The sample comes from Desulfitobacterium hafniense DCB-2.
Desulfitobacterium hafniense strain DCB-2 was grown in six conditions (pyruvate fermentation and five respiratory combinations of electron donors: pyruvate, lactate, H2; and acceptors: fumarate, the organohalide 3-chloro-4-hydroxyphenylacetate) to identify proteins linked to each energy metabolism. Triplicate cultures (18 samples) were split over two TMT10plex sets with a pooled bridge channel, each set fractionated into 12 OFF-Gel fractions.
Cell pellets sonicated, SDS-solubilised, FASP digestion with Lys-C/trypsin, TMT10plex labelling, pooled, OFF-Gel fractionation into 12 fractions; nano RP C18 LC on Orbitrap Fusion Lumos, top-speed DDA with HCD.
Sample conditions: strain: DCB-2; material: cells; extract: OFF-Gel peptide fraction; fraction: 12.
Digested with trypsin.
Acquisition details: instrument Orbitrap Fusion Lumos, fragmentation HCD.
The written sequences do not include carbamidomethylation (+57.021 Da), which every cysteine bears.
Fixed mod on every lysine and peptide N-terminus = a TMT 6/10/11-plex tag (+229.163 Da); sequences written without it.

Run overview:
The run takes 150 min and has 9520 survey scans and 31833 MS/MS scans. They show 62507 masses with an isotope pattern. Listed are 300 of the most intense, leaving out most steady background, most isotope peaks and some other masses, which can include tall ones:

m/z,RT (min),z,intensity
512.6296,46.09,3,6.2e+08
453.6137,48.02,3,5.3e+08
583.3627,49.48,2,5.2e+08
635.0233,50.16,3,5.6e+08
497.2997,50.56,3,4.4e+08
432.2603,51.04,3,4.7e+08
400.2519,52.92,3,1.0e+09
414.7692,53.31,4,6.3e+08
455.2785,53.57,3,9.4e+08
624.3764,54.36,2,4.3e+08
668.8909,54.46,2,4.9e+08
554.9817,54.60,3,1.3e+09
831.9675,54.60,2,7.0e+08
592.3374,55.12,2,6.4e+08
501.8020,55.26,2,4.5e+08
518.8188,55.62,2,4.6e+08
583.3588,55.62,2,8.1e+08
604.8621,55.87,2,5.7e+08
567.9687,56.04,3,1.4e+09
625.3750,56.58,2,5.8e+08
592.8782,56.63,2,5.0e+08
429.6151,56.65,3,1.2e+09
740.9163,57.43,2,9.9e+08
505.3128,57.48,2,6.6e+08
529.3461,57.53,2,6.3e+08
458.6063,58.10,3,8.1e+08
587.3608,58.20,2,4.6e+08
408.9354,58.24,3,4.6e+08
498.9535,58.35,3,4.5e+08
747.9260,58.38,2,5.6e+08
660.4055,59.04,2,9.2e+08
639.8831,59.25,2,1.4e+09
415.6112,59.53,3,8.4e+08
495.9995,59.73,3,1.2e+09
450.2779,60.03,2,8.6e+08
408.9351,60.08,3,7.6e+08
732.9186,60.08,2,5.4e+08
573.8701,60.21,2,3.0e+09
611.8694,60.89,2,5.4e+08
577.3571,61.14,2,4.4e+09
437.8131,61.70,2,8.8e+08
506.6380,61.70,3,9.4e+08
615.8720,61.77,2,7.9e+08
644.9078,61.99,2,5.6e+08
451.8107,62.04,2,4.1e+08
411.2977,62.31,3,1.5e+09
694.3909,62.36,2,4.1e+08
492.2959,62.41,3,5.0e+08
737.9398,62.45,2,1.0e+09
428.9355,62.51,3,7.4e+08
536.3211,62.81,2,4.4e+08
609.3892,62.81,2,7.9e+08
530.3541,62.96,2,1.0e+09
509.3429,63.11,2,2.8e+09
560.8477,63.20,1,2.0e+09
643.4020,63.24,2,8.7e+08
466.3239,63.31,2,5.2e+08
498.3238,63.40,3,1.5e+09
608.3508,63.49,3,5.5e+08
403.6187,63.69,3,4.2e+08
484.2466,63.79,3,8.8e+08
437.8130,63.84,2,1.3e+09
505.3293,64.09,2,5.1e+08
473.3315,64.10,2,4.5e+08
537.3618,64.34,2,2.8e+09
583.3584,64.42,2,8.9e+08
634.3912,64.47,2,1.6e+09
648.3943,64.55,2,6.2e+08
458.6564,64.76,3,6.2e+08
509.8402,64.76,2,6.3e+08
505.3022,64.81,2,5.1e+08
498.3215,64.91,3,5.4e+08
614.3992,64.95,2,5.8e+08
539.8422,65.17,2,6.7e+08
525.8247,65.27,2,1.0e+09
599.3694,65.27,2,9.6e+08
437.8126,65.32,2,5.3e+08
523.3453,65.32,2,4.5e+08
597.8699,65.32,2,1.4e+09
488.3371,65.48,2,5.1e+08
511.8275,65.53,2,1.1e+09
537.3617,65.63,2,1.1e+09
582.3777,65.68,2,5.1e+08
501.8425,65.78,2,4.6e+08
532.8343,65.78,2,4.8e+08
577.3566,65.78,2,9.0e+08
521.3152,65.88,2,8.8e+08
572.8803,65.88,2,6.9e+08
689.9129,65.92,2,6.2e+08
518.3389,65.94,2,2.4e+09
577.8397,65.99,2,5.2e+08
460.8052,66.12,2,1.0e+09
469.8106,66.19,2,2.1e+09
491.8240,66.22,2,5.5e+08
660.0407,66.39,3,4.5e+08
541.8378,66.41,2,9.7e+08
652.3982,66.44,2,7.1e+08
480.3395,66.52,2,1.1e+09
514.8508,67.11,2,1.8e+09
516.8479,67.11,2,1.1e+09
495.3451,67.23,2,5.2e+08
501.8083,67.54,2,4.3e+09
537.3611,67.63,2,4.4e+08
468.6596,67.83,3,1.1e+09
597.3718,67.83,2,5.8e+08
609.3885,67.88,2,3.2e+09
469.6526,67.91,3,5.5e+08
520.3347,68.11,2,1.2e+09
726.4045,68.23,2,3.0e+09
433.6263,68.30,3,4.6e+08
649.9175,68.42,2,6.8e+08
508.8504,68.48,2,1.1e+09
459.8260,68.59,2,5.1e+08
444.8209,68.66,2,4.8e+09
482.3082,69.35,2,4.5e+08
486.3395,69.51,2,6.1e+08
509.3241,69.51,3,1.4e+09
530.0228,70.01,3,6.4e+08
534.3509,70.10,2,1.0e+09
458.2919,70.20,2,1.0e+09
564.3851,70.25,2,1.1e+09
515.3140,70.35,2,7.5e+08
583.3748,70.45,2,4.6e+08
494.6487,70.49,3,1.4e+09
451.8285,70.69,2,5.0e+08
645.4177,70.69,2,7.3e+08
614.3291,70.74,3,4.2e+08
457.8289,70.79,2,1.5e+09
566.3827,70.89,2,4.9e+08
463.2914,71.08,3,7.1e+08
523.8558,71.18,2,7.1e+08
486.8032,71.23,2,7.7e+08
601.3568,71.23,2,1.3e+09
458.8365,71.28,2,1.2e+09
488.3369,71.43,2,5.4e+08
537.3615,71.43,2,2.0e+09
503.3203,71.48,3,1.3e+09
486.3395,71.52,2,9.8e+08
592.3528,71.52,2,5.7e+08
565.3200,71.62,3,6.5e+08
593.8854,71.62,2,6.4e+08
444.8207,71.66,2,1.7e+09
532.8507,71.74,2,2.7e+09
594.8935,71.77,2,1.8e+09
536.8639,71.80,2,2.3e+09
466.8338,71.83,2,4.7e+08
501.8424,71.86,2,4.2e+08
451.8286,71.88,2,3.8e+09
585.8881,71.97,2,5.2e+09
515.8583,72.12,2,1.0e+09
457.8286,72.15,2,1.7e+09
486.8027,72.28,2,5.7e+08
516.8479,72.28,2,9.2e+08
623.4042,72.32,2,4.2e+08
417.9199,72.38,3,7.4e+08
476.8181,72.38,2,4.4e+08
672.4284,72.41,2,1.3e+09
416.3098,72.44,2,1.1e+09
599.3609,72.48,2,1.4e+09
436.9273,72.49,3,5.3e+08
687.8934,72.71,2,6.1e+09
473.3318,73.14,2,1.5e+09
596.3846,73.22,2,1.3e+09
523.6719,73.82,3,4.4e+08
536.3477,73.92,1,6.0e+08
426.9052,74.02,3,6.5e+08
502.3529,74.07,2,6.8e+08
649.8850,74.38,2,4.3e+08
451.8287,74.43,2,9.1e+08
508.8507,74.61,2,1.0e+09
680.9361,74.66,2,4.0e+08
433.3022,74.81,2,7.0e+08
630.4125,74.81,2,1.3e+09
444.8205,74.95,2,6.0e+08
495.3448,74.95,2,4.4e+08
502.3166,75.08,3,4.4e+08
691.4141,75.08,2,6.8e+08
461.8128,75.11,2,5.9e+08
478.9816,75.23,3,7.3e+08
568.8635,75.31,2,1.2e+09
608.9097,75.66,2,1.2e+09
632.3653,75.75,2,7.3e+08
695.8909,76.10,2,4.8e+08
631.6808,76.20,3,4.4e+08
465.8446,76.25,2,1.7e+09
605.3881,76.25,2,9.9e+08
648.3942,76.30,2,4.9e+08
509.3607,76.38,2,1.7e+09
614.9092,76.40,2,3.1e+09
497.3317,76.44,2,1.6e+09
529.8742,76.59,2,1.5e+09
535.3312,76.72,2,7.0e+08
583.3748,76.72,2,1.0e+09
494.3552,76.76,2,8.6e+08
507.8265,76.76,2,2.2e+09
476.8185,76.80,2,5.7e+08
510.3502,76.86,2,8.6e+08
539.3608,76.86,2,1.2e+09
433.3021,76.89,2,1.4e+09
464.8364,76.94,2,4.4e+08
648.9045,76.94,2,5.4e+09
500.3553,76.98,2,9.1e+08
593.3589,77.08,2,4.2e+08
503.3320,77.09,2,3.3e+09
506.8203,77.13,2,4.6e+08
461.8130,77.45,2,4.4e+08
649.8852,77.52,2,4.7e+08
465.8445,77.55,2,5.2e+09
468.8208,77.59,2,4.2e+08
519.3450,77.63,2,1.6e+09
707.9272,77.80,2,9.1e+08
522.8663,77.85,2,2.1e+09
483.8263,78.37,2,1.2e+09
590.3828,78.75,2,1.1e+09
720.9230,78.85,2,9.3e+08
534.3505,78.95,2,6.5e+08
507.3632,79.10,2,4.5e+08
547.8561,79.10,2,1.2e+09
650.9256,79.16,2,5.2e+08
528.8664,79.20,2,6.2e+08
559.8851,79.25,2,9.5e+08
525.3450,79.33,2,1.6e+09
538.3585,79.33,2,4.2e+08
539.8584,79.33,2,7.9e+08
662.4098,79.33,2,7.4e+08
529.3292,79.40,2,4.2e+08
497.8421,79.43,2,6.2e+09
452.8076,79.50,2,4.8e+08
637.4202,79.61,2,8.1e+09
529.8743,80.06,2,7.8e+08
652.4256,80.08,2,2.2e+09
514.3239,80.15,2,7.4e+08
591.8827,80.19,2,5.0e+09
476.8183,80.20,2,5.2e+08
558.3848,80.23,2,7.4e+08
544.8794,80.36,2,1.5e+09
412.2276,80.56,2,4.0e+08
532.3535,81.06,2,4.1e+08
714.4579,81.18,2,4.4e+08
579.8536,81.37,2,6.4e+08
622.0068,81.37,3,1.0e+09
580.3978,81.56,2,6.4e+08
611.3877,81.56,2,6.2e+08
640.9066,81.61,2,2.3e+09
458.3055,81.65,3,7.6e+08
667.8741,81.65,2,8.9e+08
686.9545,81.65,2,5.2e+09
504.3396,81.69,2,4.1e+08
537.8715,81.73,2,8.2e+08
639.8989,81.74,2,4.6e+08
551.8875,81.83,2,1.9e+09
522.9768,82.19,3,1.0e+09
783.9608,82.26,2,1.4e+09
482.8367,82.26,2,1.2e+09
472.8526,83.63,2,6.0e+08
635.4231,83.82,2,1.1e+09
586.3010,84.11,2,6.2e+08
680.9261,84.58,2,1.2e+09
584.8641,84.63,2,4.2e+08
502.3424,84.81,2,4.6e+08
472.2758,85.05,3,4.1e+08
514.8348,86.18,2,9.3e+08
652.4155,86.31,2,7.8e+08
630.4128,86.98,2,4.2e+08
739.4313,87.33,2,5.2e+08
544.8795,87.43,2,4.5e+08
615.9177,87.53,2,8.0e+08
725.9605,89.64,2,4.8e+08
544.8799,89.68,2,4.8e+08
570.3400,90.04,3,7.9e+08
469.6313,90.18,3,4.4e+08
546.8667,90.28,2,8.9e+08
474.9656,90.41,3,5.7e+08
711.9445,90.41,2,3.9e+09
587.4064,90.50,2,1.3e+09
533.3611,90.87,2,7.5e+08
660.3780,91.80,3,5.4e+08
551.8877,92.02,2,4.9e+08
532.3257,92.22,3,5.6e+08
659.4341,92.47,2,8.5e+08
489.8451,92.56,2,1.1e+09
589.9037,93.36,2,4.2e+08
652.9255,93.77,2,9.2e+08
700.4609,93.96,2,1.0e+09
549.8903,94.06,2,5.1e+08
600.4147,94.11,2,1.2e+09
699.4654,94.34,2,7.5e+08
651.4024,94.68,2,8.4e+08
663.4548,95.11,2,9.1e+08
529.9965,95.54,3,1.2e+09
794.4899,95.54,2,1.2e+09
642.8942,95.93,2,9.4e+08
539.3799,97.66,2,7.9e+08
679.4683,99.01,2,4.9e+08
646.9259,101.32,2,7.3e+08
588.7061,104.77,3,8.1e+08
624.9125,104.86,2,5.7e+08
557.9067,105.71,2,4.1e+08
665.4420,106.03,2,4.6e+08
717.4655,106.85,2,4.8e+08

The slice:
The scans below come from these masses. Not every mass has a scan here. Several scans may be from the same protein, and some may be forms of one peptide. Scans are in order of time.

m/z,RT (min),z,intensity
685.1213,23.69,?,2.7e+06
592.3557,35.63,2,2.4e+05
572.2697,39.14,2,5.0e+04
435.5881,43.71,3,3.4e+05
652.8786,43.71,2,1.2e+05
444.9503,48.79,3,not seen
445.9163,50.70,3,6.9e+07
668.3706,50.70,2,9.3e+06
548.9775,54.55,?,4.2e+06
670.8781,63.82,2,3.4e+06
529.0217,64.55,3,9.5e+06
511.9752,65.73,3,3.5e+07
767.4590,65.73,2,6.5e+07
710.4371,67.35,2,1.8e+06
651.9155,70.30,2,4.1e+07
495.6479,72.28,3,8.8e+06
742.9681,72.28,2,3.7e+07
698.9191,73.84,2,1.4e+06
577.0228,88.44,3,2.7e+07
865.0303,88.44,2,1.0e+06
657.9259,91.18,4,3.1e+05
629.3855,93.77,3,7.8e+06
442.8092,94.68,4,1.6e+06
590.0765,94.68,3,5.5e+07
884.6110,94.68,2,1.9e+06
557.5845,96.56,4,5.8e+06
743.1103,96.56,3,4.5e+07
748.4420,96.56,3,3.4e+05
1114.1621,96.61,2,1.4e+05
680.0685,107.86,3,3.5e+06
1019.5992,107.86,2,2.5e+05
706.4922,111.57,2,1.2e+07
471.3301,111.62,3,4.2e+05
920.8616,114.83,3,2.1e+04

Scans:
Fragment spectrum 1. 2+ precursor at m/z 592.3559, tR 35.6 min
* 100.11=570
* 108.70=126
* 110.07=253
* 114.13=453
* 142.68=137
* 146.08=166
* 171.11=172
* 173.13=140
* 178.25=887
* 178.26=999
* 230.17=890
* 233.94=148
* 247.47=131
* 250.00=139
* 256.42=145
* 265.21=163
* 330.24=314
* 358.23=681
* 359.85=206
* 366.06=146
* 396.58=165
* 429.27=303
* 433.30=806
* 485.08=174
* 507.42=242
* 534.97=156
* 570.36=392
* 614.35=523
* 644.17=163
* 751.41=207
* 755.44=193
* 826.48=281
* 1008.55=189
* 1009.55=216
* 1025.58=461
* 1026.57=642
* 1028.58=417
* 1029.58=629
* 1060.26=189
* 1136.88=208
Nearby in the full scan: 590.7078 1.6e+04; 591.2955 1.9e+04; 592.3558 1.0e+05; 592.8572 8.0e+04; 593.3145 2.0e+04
Fragment ions: y2 +GK at 433.30, y3 +H at 570.36, y5 +AN at 755.44, y6 +A at 826.48, b1 +Q at 358.23, b2 +A at 429.27, b4 +AN at 614.35, b5 +H at 751.41, a1 at 330.24, H immonium at 110.07, tag ion at 230.17
Peptide call: QAANHGK (90%)

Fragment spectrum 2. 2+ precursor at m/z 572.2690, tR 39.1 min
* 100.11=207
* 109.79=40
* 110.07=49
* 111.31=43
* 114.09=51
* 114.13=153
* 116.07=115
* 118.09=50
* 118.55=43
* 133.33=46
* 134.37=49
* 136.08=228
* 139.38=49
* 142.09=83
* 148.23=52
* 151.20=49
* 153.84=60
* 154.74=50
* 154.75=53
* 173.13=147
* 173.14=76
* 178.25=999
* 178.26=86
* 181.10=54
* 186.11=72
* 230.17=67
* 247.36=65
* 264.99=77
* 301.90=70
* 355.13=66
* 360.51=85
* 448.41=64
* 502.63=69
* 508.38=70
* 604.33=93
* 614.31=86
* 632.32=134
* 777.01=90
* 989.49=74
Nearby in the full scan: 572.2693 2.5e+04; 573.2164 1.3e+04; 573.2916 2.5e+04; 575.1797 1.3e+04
Fragment ions: none made
Peptide call: unidentified

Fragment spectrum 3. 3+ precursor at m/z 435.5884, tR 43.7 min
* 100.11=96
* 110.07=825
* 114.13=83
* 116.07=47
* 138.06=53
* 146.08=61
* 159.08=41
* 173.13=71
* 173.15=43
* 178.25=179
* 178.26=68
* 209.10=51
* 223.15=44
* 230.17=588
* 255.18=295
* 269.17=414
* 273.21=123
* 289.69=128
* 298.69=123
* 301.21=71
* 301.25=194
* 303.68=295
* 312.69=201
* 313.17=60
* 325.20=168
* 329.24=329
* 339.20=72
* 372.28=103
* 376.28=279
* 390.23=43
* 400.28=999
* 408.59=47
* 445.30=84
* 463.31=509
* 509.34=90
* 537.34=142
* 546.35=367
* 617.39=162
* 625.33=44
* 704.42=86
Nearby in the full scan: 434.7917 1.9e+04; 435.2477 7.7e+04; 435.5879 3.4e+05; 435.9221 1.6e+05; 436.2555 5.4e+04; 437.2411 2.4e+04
Fragment ions: y1 +K at 376.28, y2 +S at 463.31, b1 +V at 329.24, b2 +A at 400.28, b3 +H at 537.34, b3++ at 269.17, b4++ +S at 312.69, y2-H2O at 445.30, y2-H2O++ at 223.15, y3-CH4SO at 546.35, y4-CH4SO at 617.39, y5-CH4SO at 704.42, b4-H2O++ at 303.68, b5-H2O++ at 339.20, a1 at 301.25, a2 at 372.28, a3 at 509.34, int(SA) at 159.08, int(AH) at 209.10, H immonium at 110.07, tag ion at 230.17
Peptide call: VAHSAM[+15.9949]SK (99%)

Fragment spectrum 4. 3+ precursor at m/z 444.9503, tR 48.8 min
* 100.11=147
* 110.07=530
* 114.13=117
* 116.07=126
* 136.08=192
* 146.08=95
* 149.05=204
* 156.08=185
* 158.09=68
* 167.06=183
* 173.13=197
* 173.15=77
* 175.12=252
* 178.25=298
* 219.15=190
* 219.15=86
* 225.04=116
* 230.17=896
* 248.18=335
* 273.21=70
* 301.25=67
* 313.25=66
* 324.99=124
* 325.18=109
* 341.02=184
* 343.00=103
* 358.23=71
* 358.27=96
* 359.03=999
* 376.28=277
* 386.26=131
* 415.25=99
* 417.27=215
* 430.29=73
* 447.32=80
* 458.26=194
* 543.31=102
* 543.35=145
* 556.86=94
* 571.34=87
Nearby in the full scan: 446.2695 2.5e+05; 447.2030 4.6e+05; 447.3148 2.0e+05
Fragment ions: none made
Peptide call: no peptide assigned

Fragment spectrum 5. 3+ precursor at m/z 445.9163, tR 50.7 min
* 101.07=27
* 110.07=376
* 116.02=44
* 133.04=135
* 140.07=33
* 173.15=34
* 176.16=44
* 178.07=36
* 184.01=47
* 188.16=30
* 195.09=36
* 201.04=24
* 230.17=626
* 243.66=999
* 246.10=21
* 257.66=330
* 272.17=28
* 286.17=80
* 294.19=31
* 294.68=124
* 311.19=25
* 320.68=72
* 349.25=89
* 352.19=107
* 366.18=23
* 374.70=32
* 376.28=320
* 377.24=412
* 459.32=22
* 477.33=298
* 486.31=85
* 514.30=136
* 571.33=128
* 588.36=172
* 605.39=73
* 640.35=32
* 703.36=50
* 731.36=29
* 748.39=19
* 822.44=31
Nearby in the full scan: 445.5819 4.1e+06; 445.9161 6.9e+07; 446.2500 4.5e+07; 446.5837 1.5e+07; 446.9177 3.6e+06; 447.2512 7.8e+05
Fragment ions: y1 +K at 376.28, y2 +T at 477.33, y3 +Q at 605.39, y5 +GC at 822.44, b1 +F at 377.24, b2 +H at 514.30, b2++ at 257.66, b3 +G at 571.33, b3++ at 286.17, b4 +C at 731.36, b4++ at 366.18, y2-H2O at 459.32, y3-NH3 at 588.36, y3-H2O++ at 294.19, y4-NH3 at 748.39, a1 at 349.25, a2 at 486.31, a4 at 703.36, int(HG) at 195.09, Q immonium at 101.07, H immonium at 110.07, C(cam) immonium at 133.04, tag ion at 230.17
Peptide call: FHGCQTK (99%)

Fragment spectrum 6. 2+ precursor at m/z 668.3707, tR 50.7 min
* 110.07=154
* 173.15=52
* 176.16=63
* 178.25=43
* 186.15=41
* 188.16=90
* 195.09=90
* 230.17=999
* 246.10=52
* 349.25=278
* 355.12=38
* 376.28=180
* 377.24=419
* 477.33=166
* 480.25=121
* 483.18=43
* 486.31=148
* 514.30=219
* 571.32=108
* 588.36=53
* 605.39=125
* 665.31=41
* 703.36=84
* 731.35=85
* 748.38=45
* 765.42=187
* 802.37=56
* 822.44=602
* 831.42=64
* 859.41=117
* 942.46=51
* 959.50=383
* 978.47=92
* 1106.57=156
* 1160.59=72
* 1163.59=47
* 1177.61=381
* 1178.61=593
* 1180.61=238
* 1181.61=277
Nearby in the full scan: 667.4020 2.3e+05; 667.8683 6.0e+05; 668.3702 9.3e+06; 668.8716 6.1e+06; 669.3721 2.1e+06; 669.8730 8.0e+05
The same neutral mass as scan 5, at another charge and at about the same time. Shared peaks include that scan's b1, b2, b3, b4, y1, y2, y3 and y5.
Fragment ions: y1 +K at 376.28, y2 +T at 477.33, y3 +Q at 605.39, y4 +C at 765.42, y5 +G at 822.44, y6 +H at 959.50, y6++ at 480.25, b1 +F at 377.24, b2 +H at 514.30, b3 +G at 571.32, b4 +C at 731.35, b5 +Q at 859.41, y3-NH3 at 588.36, b6-H2O at 942.46, a1 at 349.25, a2 at 486.31, a4 at 703.36, a5 at 831.42, int(HG) at 195.09, int(HGC) at 355.12, int(HGCQ) at 483.18, H immonium at 110.07, tag ion at 230.17
Peptide call: FHGCQTK (99%)

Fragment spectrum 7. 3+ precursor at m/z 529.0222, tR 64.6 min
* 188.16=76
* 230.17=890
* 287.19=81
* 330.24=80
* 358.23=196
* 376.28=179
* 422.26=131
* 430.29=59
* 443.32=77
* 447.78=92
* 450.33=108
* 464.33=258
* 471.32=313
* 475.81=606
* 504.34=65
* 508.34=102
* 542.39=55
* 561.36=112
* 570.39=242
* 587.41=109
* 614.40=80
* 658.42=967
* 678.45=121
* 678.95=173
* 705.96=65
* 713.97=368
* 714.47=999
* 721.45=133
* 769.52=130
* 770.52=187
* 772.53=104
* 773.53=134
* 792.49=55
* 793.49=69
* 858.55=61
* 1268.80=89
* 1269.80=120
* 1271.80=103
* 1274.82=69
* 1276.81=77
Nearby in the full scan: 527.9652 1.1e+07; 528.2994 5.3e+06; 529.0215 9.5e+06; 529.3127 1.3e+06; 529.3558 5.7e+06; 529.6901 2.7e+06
Fragment ions: y1 +K at 376.28, y2 +Q at 504.34, y3 +G at 561.36, y4 +P at 658.42, y5++ +K at 508.34, b1 +G at 287.19, b2 +A at 358.23, b3 +L at 471.32, b4 +V at 570.39, b5++ +K at 464.33, a2 at 330.24, a3 at 443.32, a4 at 542.39, tag ion at 230.17
Peptide call: GALVKPGQK (99%)

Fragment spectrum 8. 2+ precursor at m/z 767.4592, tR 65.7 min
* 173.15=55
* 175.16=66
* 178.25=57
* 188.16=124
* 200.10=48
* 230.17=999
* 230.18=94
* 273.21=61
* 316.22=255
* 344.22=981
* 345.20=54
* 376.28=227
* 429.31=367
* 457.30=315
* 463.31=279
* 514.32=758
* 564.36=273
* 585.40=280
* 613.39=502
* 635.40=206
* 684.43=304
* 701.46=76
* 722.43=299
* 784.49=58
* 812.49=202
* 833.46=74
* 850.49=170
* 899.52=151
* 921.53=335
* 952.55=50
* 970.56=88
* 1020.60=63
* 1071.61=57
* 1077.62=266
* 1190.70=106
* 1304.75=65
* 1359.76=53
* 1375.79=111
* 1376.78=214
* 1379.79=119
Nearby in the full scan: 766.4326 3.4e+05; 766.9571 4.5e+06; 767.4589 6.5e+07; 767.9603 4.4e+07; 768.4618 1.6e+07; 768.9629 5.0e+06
Fragment ions: y1 +K at 376.28, y2 +S at 463.31, y3 +T at 564.36, y4 +A at 635.40, y5 +S at 722.43, y6 +Q at 850.49, y7 +A at 921.53, y8 +V at 1020.60, y9 +G at 1077.62, y10 +I at 1190.70, b1 +N at 344.22, b2 +I at 457.30, b3 +G at 514.32, b4 +V at 613.39, b5 +A at 684.43, b6 +Q at 812.49, b7 +S at 899.52, b8 +A at 970.56, b9 +T at 1071.61, y6-NH3 at 833.46, b8-H2O at 952.55, a1 at 316.22, a2 at 429.31, a4 at 585.40, a6 at 784.49, int(AQ) at 200.10, tag ion at 230.17
Peptide call: NIGVAQSATSK (99%)

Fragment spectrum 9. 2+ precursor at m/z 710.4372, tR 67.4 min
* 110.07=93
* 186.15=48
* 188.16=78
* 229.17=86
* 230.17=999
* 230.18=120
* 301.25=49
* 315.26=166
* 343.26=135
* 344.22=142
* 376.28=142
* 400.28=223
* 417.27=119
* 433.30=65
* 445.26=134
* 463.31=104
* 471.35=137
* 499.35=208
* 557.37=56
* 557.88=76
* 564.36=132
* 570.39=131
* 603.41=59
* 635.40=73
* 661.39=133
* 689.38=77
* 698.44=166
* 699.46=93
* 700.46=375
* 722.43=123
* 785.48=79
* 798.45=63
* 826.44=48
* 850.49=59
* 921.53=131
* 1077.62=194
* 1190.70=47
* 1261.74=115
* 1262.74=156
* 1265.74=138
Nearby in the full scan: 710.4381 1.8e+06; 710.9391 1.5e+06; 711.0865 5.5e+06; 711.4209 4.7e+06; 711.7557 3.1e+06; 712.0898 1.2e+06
Against scan 8, this peptide measures about 114.04 Da lighter. Recurring here: that scan's y1, y2, y3, y4, y5, y6, y7 and y9. Moved by the same mass: scan 8's b2 to 343.26 (b1 here), b3 to 400.28 (b2 here), b4 to 499.35 (b3 here), b5 to 570.39 (b4 here), b6 to 698.44 (b5 here).
Fragment ions: y1 +K at 376.28, y2 +S at 463.31, y3 +T at 564.36, y4 +A at 635.40, y5 +S at 722.43, y6 +Q at 850.49, y7 +A at 921.53, y9 +GV at 1077.62, b1 +I at 343.26, b2 +G at 400.28, b3 +V at 499.35, b4 +A at 570.39, b5 +Q at 698.44, b6 +S at 785.48, a1 at 315.26, a3 at 471.35, tag ion at 230.17
Peptide call: IGVAQSATSK (99%)

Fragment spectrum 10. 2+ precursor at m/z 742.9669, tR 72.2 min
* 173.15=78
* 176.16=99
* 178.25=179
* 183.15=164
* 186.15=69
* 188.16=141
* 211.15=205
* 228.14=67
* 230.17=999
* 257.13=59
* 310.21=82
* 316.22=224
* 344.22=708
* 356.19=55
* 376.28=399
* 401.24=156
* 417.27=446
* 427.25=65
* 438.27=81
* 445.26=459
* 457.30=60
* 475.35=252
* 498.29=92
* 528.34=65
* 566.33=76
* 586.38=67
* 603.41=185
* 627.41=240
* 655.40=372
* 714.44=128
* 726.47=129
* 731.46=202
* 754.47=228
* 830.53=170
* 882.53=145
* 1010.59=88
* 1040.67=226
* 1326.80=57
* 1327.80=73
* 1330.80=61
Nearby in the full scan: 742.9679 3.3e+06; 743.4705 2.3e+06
Fragment ions: y1 +K at 376.28, y2 +V at 475.35, y3 +Q at 603.41, y4 +Q at 731.46, y5 +V at 830.53, y7 +PL at 1040.67, b1 +N at 344.22, b2 +T at 445.26, b4 +PL at 655.40, b5 +V at 754.47, b6 +Q at 882.53, b7 +Q at 1010.59, y3-NH3 at 586.38, y4-NH3 at 714.44, b2-H2O at 427.25, a1 at 316.22, a2 at 417.27, a4 at 627.41, a5 at 726.47, int(PL-CO) at 183.15, int(PL) at 211.15, int(VQ) at 228.14, int(QQ) at 257.13, int(PLV) at 310.21, int(VQQ) at 356.19, int(PLVQ) at 438.27, int(PLVQQ) at 566.33, tag ion at 230.17
Peptide call: NTPLVQQVK (99%)

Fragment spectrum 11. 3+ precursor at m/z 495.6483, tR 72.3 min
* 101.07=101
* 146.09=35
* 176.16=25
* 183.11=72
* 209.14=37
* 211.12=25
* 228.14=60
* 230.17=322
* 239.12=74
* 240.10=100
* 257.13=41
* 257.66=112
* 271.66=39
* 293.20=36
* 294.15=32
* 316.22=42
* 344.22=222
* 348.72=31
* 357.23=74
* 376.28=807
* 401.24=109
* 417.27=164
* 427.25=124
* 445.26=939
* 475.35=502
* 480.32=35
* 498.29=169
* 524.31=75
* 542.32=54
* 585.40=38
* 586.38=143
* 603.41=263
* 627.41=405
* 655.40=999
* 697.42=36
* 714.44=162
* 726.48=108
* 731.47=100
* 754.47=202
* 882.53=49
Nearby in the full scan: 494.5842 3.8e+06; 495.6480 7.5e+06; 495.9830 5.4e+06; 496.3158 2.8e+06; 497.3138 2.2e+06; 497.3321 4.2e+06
The same neutral mass as scan 10, in a different charge state and at about the same time. Recurring here: scan 10's b2, b4, b5, b6, y1, y2, y3 and y4.
Fragment ions: y1 +K at 376.28, y2 +V at 475.35, y3 +Q at 603.41, y4 +Q at 731.47, b1 +N at 344.22, b2 +T at 445.26, b3 +P at 542.32, b4 +L at 655.40, b5 +V at 754.47, b6 +Q at 882.53, y3-H2O at 585.40, y3-NH3 at 586.38, y4-NH3 at 714.44, b2-H2O at 427.25, b3-H2O at 524.31, a1 at 316.22, a2 at 417.27, a4 at 627.41, a5 at 726.48, int(VQ) at 228.14, int(QQ) at 257.13, Q immonium at 101.07, tag ion at 230.17
Peptide call: NTPLVQQVK (99%)

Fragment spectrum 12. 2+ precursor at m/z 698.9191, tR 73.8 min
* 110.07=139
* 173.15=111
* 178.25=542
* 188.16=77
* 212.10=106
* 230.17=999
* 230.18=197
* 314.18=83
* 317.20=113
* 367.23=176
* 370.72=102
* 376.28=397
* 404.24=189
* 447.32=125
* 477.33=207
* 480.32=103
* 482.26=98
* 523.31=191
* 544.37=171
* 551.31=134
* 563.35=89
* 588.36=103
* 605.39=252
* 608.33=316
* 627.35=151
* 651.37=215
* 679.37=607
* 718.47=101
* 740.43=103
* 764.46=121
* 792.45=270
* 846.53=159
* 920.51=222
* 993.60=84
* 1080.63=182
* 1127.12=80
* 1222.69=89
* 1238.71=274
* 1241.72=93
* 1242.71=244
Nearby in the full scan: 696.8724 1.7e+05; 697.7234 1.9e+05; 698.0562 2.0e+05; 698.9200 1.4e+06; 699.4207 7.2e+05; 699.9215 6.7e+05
Fragment ions: y1 +K at 376.28, y2 +T at 477.33, y3 +Q at 605.39, y4 +I at 718.47, y6 +GA at 846.53, y7 +F at 993.60, y8 +S at 1080.63, b1 +S at 317.20, b2 +S at 404.24, b3 +F at 551.31, b4 +G at 608.33, b5 +A at 679.37, b6 +I at 792.45, b7 +Q at 920.51, y3-NH3 at 588.36, a3 at 523.31, a5 at 651.37, a6 at 764.46, tag ion at 230.17
Peptide call: SSFGAIQTK (99%)

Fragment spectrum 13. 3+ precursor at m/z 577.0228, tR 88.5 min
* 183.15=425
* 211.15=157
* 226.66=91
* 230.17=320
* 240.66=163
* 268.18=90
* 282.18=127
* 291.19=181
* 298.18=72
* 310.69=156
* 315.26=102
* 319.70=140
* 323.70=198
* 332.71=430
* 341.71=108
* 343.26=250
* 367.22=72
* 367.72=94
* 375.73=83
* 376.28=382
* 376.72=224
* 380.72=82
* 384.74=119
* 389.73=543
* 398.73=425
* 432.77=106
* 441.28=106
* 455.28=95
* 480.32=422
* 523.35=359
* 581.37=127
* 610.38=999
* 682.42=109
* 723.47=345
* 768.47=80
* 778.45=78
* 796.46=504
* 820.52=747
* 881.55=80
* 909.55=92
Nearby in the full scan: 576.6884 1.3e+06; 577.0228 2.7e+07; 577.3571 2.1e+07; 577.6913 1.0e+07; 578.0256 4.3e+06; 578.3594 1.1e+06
Fragment ions: y1 +K at 376.28, y2 +F at 523.35, y3 +S at 610.38, y4 +L at 723.47, y5 +P at 820.52, b1 +I at 343.26, b2 +H at 480.32, b2++ at 240.66, b3 +T at 581.37, b3++ at 291.19, b4 +T at 682.42, b4++ at 341.71, b5 +N at 796.46, b5++ at 398.73, b6 +I at 909.55, b6++ at 455.28, b3-H2O++ at 282.18, b4-H2O++ at 332.71, b5-H2O at 778.45, b5-H2O++ at 389.73, a1 at 315.26, a5 at 768.47, a6 at 881.55, int(IP-CO) at 183.15, int(IP) at 211.15, int(PLS) at 298.18, tag ion at 230.17
Peptide call: IHTTNIPLSFK (99%)

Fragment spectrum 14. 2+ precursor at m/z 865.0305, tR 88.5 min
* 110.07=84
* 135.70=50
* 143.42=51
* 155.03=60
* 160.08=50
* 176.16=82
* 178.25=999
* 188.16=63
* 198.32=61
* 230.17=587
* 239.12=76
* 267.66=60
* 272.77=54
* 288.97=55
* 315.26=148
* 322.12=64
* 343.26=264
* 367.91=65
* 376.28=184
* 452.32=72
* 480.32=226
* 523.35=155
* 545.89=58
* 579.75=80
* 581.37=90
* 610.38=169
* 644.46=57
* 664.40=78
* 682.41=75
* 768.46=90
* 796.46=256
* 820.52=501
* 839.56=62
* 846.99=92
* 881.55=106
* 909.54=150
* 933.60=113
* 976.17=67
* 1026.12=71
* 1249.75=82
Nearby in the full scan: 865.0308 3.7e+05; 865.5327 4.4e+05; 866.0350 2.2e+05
The same neutral mass as scan 13, at another charge and at about the same time. Shared peaks include scan 13's b3, b4, b5, b6, y1, y2, y3 and y5.
Fragment ions: y1 +K at 376.28, y2 +F at 523.35, y3 +S at 610.38, y5 +PL at 820.52, y6 +I at 933.60, y9 +TTN at 1249.75, b1 +I at 343.26, b2 +H at 480.32, b3 +T at 581.37, b4 +T at 682.41, b5 +N at 796.46, b6 +I at 909.54, b4-H2O at 664.40, a1 at 315.26, a2 at 452.32, a5 at 768.46, a6 at 881.55, int(HT) at 239.12, H immonium at 110.07, tag ion at 230.17
Peptide call: IHTTNIPLSFK (99%)

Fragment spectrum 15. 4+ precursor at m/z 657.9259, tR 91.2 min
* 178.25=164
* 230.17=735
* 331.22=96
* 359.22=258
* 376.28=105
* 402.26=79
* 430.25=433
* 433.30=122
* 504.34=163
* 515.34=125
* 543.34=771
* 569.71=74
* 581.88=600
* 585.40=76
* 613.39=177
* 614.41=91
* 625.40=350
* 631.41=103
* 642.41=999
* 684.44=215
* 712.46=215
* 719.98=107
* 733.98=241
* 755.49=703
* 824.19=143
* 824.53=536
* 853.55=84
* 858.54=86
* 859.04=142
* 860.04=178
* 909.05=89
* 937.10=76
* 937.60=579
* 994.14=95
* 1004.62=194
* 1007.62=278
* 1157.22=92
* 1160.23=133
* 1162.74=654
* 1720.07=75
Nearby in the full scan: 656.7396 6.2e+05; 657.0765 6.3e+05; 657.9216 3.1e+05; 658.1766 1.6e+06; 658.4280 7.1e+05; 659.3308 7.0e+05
Fragment ions: y1 +K at 376.28, y2 +G at 433.30, y3 +A at 504.34, y7 at 1162.74, y7++ at 581.88, y8++ +V at 631.41, y10++ +SK at 853.55, y12++ +PA at 937.60, y12+++ at 625.40, y13++ +I at 994.14, b1 +E at 359.22, b2 +A at 430.25, b3 +I at 543.34, b4 +V at 642.41, b5 +I at 755.49, b9++ at 684.44, b10++ +V at 733.98, a1 at 331.22, a2 at 402.26, a3 at 515.34, a4 at 614.41, int(PASK) at 613.39, int(PASKV) at 712.46, tag ion at 230.17
Peptide call: EAIVIPASKVPGFKAGK (99%)

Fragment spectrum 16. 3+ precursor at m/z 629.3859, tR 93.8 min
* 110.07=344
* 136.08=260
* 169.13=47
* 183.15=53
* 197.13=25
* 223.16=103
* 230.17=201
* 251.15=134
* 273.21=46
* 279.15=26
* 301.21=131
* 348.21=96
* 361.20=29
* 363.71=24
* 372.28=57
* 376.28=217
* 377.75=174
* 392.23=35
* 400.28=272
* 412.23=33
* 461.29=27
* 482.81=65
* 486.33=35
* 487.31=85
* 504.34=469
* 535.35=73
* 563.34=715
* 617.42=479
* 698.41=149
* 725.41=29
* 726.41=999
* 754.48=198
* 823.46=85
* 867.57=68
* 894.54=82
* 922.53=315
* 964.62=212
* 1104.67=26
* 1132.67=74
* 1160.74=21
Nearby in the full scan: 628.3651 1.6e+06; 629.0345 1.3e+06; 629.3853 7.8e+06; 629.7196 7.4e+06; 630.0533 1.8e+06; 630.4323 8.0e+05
Fragment ions: y1 +K at 376.28, y2 +Q at 504.34, y3 +L at 617.42, y4 +H at 754.48, y4++ at 377.75, y5 +L at 867.57, y6 +P at 964.62, y6++ at 482.81, y8 +PV at 1160.74, b1 +A at 301.21, b2 +V at 400.28, b3 +Y at 563.34, b4 +Y at 726.41, b5 +P at 823.46, b6 +V at 922.53, b8 +PL at 1132.67, y2-H2O at 486.33, y2-NH3 at 487.31, a1 at 273.21, a2 at 372.28, a3 at 535.35, a4 at 698.41, a6 at 894.54, a8 at 1104.67, int(PV-CO) at 169.13, int(PV) at 197.13, int(LH-CO) at 223.16, int(LH) at 251.15, int(PLH) at 348.21, int(PLHL) at 461.29, H immonium at 110.07, Y immonium at 136.08, tag ion at 230.17
Peptide call: AVYYPVPLHLQK (99%)

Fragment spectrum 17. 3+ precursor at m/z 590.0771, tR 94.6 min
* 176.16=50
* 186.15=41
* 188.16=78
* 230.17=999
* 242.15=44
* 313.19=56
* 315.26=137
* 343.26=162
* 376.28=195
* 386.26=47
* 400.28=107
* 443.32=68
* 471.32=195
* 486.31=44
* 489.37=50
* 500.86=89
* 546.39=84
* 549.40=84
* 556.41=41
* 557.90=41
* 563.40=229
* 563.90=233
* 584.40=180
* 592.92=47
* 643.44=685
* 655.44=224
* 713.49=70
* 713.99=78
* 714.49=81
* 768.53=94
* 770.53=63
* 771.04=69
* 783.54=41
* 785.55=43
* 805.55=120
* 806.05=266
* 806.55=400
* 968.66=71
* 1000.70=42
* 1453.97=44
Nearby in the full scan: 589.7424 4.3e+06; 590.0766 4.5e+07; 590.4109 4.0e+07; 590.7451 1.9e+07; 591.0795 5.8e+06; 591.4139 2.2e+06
Fragment ions: y1 +K at 376.28, y2 +L at 489.37, y3 +G at 546.39, y4 +P at 643.44, y5 +K at 1000.70, y5++ at 500.86, y7++ +AI at 592.92, y10++ +GAL at 713.49, b1 +L at 343.26, b2 +G at 400.28, b3 +A at 471.32, b4 +L at 584.40, b5 +A at 655.44, b6 +I at 768.53, b7++ +K at 563.40, a1 at 315.26, a3 at 443.32, a4 at 556.41, int(GAL) at 242.15, int(GALA) at 313.19, tag ion at 230.17, b7++ isotope at 563.90, y10++ isotope at 713.99, y10++ 2nd isotope at 714.49
Peptide call: LGALAIKPGLK (99%)

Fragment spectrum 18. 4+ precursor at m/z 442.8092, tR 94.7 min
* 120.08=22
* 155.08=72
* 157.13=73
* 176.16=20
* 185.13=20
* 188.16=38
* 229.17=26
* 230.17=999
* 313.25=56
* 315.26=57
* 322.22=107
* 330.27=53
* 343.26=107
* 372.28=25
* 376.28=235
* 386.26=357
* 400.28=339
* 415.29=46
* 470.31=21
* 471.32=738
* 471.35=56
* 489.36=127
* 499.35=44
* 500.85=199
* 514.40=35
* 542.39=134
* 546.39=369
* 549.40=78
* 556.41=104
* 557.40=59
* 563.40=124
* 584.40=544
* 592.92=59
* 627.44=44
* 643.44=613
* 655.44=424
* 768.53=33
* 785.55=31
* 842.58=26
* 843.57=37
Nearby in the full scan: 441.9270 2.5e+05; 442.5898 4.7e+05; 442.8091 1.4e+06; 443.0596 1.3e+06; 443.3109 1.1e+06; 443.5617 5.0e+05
The same neutral mass as scan 17, in a different charge state and at about the same time. Shared peaks include scan 17's b6, b7++, y1, y2, y3, y4, y5++ and y7++.
Fragment ions: y1 +K at 376.28, y2 +L at 489.36, y3 +G at 546.39, y4 +P at 643.44, y4++ at 322.22, y5++ +K at 500.85, y6++ +I at 557.40, y7++ +A at 592.92, b1 +L at 343.26, b2 +G at 400.28, b3 +A at 471.32, b4 +L at 584.40, b5 +A at 655.44, b6 +I at 768.53, b7++ +K at 563.40, y2-H2O at 471.35, a1 at 315.26, a2 at 372.28, a4 at 556.41, a5 at 627.44, int(PG) at 155.08, int(AL-CO) at 157.13, int(AL) at 185.13, int(AIK) at 542.39, tag ion at 230.17
Peptide call: LGALAIKPGLK (99%)

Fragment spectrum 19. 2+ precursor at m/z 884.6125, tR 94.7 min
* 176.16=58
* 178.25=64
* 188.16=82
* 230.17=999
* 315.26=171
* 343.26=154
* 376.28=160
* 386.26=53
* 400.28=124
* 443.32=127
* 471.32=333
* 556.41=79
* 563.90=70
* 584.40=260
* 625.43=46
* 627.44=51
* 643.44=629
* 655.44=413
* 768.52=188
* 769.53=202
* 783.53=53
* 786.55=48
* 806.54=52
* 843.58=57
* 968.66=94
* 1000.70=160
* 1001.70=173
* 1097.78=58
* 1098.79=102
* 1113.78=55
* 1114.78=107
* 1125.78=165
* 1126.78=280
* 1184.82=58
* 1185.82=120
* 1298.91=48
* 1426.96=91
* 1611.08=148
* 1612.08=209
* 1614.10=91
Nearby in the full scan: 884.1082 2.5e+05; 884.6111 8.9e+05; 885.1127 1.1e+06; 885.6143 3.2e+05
Same neutral mass as scan 17, at another charge and at about the same time. The peaks in common include that scan's b2, b3, b4, b5, b6, y1, y4 and y5.
Fragment ions: y1 +K at 376.28, y4 +PGL at 643.44, y5 +K at 1000.70, y6 +I at 1113.78, y7 +A at 1184.82, b1 +L at 343.26, b2 +G at 400.28, b3 +A at 471.32, b4 +L at 584.40, b5 +A at 655.44, b6 +I at 768.52, b7 +K at 1125.78, y4-H2O at 625.43, a1 at 315.26, a3 at 443.32, a4 at 556.41, a5 at 627.44, a7 at 1097.78, tag ion at 230.17, y5 isotope at 1001.70
Peptide call: LGALAIKPGLK (99%)

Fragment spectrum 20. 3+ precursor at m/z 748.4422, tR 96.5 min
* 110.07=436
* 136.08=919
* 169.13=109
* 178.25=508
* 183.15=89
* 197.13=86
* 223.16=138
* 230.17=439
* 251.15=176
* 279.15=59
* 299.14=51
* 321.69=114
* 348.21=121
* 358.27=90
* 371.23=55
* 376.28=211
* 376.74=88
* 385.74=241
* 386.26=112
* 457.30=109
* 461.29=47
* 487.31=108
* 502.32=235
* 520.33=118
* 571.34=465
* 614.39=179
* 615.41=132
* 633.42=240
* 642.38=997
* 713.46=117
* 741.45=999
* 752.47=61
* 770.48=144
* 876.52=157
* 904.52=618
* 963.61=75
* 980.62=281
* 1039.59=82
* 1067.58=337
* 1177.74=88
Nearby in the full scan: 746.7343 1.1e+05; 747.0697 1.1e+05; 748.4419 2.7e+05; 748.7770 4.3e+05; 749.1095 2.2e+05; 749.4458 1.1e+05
Fragment ions: none made
Peptide call: no confident match

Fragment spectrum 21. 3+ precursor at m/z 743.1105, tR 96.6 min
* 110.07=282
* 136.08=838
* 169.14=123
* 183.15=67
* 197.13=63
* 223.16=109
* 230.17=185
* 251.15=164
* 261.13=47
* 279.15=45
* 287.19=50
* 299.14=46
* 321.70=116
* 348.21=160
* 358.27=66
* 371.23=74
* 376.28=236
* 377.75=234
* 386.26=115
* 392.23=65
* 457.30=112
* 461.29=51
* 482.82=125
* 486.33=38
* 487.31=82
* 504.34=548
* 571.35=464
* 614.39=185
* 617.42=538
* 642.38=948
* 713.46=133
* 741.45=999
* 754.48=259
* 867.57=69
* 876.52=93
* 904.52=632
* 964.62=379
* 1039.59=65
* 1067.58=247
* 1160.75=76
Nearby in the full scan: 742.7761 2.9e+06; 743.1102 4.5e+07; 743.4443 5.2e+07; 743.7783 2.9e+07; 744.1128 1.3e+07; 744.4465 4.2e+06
Relative to scan 16, this peptide measures about 341.17 Da heavier. Shared peaks include scan 16's y2, y3, y4, y4++, y5, y6, y6++ and y8. Moved by the same mass: scan 16's b1 to 642.38 (b5 here), b2 to 741.45 (b6 here), b3 to 904.52 (b7 here), b4 to 1067.58 (b8 here).
Fragment ions: y1 +K at 376.28, y2 +Q at 504.34, y3 +L at 617.42, y4 +H at 754.48, y4++ at 377.75, y5 +L at 867.57, y6 +P at 964.62, y6++ at 482.82, y8 +PV at 1160.75, b1 +G at 287.19, b2 +V at 386.26, b3 +A at 457.30, b4 +N at 571.35, b5 +A at 642.38, b6 +V at 741.45, b7 +Y at 904.52, b8 +Y at 1067.58, y2-H2O at 486.33, y2-NH3 at 487.31, a2 at 358.27, a5 at 614.39, a6 at 713.46, a7 at 876.52, a8 at 1039.59, int(PV-CO) at 169.14, int(PV) at 197.13, int(LH-CO) at 223.16, int(LH) at 251.15, int(YP) at 261.13, int(PLH) at 348.21, int(PLHL) at 461.29, H immonium at 110.07, Y immonium at 136.08, tag ion at 230.17
Peptide call: GVANAVYYPVPLHLQK (99%)

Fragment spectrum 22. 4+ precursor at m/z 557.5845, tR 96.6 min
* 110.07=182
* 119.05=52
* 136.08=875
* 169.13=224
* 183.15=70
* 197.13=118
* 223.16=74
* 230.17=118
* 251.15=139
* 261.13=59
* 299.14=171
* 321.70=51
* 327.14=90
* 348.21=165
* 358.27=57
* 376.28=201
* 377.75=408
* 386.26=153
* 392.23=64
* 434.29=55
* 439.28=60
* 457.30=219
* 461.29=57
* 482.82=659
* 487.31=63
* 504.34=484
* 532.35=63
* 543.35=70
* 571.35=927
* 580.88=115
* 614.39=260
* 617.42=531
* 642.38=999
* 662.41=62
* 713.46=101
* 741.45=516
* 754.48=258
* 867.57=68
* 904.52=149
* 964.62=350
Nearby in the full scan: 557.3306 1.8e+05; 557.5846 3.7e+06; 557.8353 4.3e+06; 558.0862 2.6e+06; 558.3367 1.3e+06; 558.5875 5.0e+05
The same neutral mass as scan 21, at another charge and at about the same time. The peaks in common include that scan's y1, y2, y3, y4, y4++, y5, y6 and y6++.
Fragment ions: y1 +K at 376.28, y2 +Q at 504.34, y3 +L at 617.42, y4 +H at 754.48, y4++ at 377.75, y5 +L at 867.57, y5++ at 434.29, y6 +P at 964.62, y6++ at 482.82, y7++ +V at 532.35, y8++ +P at 580.88, y9++ +Y at 662.41, b2 +GV at 386.26, b3 +A at 457.30, b4 +N at 571.35, b5 +A at 642.38, b6 +V at 741.45, b7 +Y at 904.52, y2-NH3 at 487.31, a2 at 358.27, a4 at 543.35, a5 at 614.39, a6 at 713.46, int(PV-CO) at 169.13, int(PV) at 197.13, int(LH-CO) at 223.16, int(LH) at 251.15, int(YP) at 261.13, int(YY-CO) at 299.14, int(YY) at 327.14, int(PLH) at 348.21, int(PLHL) at 461.29, H immonium at 110.07, Y immonium at 136.08, tag ion at 230.17
Peptide call: GVANAVYYPVPLHLQK (99%)

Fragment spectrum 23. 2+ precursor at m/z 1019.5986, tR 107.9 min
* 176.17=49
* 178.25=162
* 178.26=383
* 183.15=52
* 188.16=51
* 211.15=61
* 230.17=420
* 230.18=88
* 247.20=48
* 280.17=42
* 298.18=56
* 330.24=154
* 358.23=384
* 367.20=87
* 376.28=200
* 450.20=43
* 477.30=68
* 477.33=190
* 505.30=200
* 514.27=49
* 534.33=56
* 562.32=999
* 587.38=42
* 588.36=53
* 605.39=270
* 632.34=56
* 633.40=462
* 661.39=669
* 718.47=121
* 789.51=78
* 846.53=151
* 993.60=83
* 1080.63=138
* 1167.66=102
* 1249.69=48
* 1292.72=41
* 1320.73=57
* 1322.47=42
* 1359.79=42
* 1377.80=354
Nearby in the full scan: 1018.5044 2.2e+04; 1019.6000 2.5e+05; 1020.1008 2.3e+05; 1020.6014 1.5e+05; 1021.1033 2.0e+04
Relative to scan 12, this peptide measures about 641.36 Da heavier. The peaks in common include scan 12's y1, y2, y3, y4, y6, y7 and y8. Moved by the same mass: scan 12's b4 to 1249.69 (b10 here), b5 to 1320.73 (b11 here).
Fragment ions: y1 +K at 376.28, y2 +T at 477.33, y3 +Q at 605.39, y4 +I at 718.47, y5 +A at 789.51, y6 +G at 846.53, y7 +F at 993.60, y8 +S at 1080.63, y9 +S at 1167.66, y11 +PL at 1377.80, b1 +Q at 358.23, b2 +F at 505.30, b3 +G at 562.32, b4 +V at 661.39, b10 at 1249.69, b11 +A at 1320.73, y3-H2O at 587.38, y3-NH3 at 588.36, y11-H2O at 1359.79, a1 at 330.24, a2 at 477.30, a3 at 534.33, a4 at 633.40, int(PL-CO) at 183.15, int(PL) at 211.15, int(PLS-H2O) at 280.17, int(PLS) at 298.18, tag ion at 230.17
Peptide call: QFGVPLSSFGAIQTK (99%)

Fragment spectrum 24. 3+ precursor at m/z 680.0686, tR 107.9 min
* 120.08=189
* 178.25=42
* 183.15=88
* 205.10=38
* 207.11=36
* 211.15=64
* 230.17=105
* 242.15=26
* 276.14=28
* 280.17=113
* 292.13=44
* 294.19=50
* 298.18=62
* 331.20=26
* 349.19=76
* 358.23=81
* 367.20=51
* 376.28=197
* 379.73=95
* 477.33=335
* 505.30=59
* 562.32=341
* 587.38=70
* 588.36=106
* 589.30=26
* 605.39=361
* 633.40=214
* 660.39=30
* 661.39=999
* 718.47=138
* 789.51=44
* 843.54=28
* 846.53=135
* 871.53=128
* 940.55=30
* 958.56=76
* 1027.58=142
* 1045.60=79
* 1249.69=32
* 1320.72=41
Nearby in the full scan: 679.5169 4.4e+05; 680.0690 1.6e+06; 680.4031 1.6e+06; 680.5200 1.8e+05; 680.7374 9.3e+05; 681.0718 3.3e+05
Same neutral mass as scan 23, at another charge and at about the same time. Shared peaks include that scan's b10, b11, y1, y2, y3, y4, y5 and y6.
Fragment ions: y1 +K at 376.28, y2 +T at 477.33, y3 +Q at 605.39, y4 +I at 718.47, y5 +A at 789.51, y6 +G at 846.53, b1 +Q at 358.23, b2 +F at 505.30, b3 +G at 562.32, b4 +V at 661.39, b6 +PL at 871.53, b7 +S at 958.56, b8 +S at 1045.60, b10 +FG at 1249.69, b11 +A at 1320.72, y3-H2O at 587.38, y3-NH3 at 588.36, y3-H2O++ at 294.19, b7-H2O at 940.55, b8-H2O at 1027.58, a4 at 633.40, a6 at 843.54, int(PL-CO) at 183.15, int(FG) at 205.10, int(PL) at 211.15, int(IQ) at 242.15, int(FGA) at 276.14, int(PLS-H2O) at 280.17, int(SFG) at 292.13, int(PLS) at 298.18, int(PLSSFG) at 589.30, F immonium at 120.08, tag ion at 230.17
Peptide call: QFGVPLSSFGAIQTK (99%)

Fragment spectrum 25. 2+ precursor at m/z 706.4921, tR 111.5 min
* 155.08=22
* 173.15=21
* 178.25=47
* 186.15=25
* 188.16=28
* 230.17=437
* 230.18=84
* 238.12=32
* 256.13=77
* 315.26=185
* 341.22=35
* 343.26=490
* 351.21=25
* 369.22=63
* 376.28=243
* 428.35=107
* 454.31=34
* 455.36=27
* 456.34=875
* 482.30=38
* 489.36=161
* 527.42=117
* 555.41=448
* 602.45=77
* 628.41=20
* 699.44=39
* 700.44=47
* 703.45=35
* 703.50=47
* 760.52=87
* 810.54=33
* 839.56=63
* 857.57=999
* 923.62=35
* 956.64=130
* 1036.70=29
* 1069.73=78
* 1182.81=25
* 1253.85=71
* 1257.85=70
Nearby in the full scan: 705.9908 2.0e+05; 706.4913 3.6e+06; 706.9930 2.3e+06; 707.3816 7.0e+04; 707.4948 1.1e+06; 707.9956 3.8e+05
Fragment ions: y1 +K at 376.28, y2 +L at 489.36, y3 +L at 602.45, y4 +T at 703.50, y5 +G at 760.52, y6 +P at 857.57, y7 +V at 956.64, y8 +L at 1069.73, b1 +L at 343.26, b2 +L at 456.34, b3 +V at 555.41, b6 +PGT at 810.54, b7 +L at 923.62, b8 +L at 1036.70, y6-H2O at 839.56, a1 at 315.26, a2 at 428.35, a3 at 527.42, int(PG) at 155.08, int(PGT-H2O) at 238.12, int(PGT) at 256.13, int(PGTL) at 369.22, int(PGTLL) at 482.30, tag ion at 230.17
Peptide call: LLVPGTLLK (99%)

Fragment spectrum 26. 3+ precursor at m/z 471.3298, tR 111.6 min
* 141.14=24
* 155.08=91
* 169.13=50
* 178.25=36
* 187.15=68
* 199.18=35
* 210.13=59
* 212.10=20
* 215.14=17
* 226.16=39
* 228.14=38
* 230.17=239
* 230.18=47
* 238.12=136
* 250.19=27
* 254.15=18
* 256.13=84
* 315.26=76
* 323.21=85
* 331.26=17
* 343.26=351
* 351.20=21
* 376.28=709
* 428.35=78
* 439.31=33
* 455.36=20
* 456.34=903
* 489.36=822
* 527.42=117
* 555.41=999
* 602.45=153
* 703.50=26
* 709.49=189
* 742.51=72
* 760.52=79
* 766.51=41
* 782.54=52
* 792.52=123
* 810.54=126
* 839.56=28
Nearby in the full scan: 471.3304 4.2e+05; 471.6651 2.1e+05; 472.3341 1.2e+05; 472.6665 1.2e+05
Same neutral mass as scan 25, at another charge and at about the same time. The peaks in common include scan 25's b2, b3, b6, y1, y2, y3, y4 and y5.
Fragment ions: y1 +K at 376.28, y2 +L at 489.36, y3 +L at 602.45, y4 +T at 703.50, y5 +G at 760.52, b1 +L at 343.26, b2 +L at 456.34, b3 +V at 555.41, b5 +PG at 709.49, b6 +T at 810.54, y5-H2O at 742.51, y6-H2O at 839.56, b6-H2O at 792.52, a1 at 315.26, a2 at 428.35, a3 at 527.42, a6 at 782.54, int(PG) at 155.08, int(TL-CO) at 187.15, int(TL) at 215.14, int(PGT-H2O) at 238.12, int(VPG) at 254.15, int(PGT) at 256.13, tag ion at 230.17
Peptide call: LLVPGTLLK (99%)

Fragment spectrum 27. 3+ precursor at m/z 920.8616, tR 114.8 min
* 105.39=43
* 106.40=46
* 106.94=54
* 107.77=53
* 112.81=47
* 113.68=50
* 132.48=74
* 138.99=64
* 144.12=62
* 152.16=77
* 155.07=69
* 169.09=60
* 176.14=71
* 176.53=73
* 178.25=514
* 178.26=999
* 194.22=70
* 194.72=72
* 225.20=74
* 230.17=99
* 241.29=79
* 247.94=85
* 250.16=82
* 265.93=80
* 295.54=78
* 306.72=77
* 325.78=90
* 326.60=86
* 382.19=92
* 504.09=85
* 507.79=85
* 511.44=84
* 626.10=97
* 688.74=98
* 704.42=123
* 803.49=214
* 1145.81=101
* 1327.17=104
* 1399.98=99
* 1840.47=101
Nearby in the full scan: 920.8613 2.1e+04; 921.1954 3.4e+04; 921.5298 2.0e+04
Fragment ions: none made
Peptide call: none found

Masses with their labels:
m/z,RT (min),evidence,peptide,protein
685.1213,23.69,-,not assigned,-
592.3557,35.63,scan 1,QAANHGK,GerMN domain-containing protein (B8FY72)
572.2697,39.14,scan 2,not assigned,-
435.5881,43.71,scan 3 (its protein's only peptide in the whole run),VAHSAM[+15.9949]SK,Glycosyl transferase family 8 (B8G232) (rests on one peptide)
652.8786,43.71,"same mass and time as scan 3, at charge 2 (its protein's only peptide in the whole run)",VAHSAM[+15.9949]SK,Glycosyl transferase family 8 (B8G232) (rests on one peptide)
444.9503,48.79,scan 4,not assigned,-
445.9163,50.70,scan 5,FHGCQTK,Glutamine--scyllo-inositol transaminase (B8FWJ6)
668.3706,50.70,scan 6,FHGCQTK,Glutamine--scyllo-inositol transaminase (B8FWJ6)
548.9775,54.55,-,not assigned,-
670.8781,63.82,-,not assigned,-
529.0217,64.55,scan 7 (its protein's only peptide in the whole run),GALVKPGQK,"Efflux transporter, RND family, MFP subunit (B8G1J9) (rests on one peptide)"
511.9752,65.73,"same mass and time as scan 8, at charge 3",NIGVAQSATSK,Extracellular solute-binding protein family 3 (B8FZM9)
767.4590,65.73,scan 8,NIGVAQSATSK,Extracellular solute-binding protein family 3 (B8FZM9)
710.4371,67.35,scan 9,IGVAQSATSK,Extracellular solute-binding protein family 3 (B8FZM9)
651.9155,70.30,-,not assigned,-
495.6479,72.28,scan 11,NTPLVQQVK,GerMN domain-containing protein (B8FY72)
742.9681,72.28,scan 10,NTPLVQQVK,GerMN domain-containing protein (B8FY72)
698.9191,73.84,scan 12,SSFGAIQTK,Acyl-CoA dehydrogenase domain protein (B8FWN3)
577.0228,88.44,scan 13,IHTTNIPLSFK,GerMN domain-containing protein (B8FY72)
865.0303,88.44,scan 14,IHTTNIPLSFK,GerMN domain-containing protein (B8FY72)
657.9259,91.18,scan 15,EAIVIPASKVPGFKAGK,Histone family protein DNA-binding protein (B8FZC1)
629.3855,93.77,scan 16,AVYYPVPLHLQK,Glutamine--scyllo-inositol transaminase (B8FWJ6)
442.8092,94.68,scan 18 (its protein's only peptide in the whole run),LGALAIKPGLK,plsX (rests on one peptide)
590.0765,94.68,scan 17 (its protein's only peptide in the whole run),LGALAIKPGLK,plsX (rests on one peptide)
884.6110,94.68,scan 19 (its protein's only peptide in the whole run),LGALAIKPGLK,plsX (rests on one peptide)
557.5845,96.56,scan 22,GVANAVYYPVPLHLQK,Glutamine--scyllo-inositol transaminase (B8FWJ6)
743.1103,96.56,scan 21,GVANAVYYPVPLHLQK,Glutamine--scyllo-inositol transaminase (B8FWJ6)
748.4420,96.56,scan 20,not assigned,-
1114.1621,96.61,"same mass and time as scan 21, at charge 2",GVANAVYYPVPLHLQK,Glutamine--scyllo-inositol transaminase (B8FWJ6)
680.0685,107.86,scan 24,QFGVPLSSFGAIQTK,Acyl-CoA dehydrogenase domain protein (B8FWN3)
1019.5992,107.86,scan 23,QFGVPLSSFGAIQTK,Acyl-CoA dehydrogenase domain protein (B8FWN3)
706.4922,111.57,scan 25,LLVPGTLLK,Acyl-CoA dehydrogenase domain protein (B8FWN3)
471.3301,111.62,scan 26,LLVPGTLLK,Acyl-CoA dehydrogenase domain protein (B8FWN3)
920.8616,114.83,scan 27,not assigned,-

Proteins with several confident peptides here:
- Scans 1, 10, 11, 13 and 14: 3 peptides of GerMN domain-containing protein (Dhaf_0896, B8FY72). These scans cover residues 215-223, 234-244 and 260-266 of its 356 residues.
- Scans 5, 6, 16, 21 and 22: 3 peptides of Glutamine--scyllo-inositol transaminase (Dhaf_4493, B8FWJ6). These scans cover residues 213-219 and 307-322 of its 370 residues.
- Scans 8 and 9: 2 peptides of Extracellular solute-binding protein family 3 (Dhaf_1043, B8FZM9). These scans cover residues 167-177 of its 278 residues.
- Scans 12, 23, 24, 25 and 26: 3 peptides of Acyl-CoA dehydrogenase domain protein (Dhaf_4530, B8FWN3). These scans cover residues 290-304 and 409-417 of its 591 residues.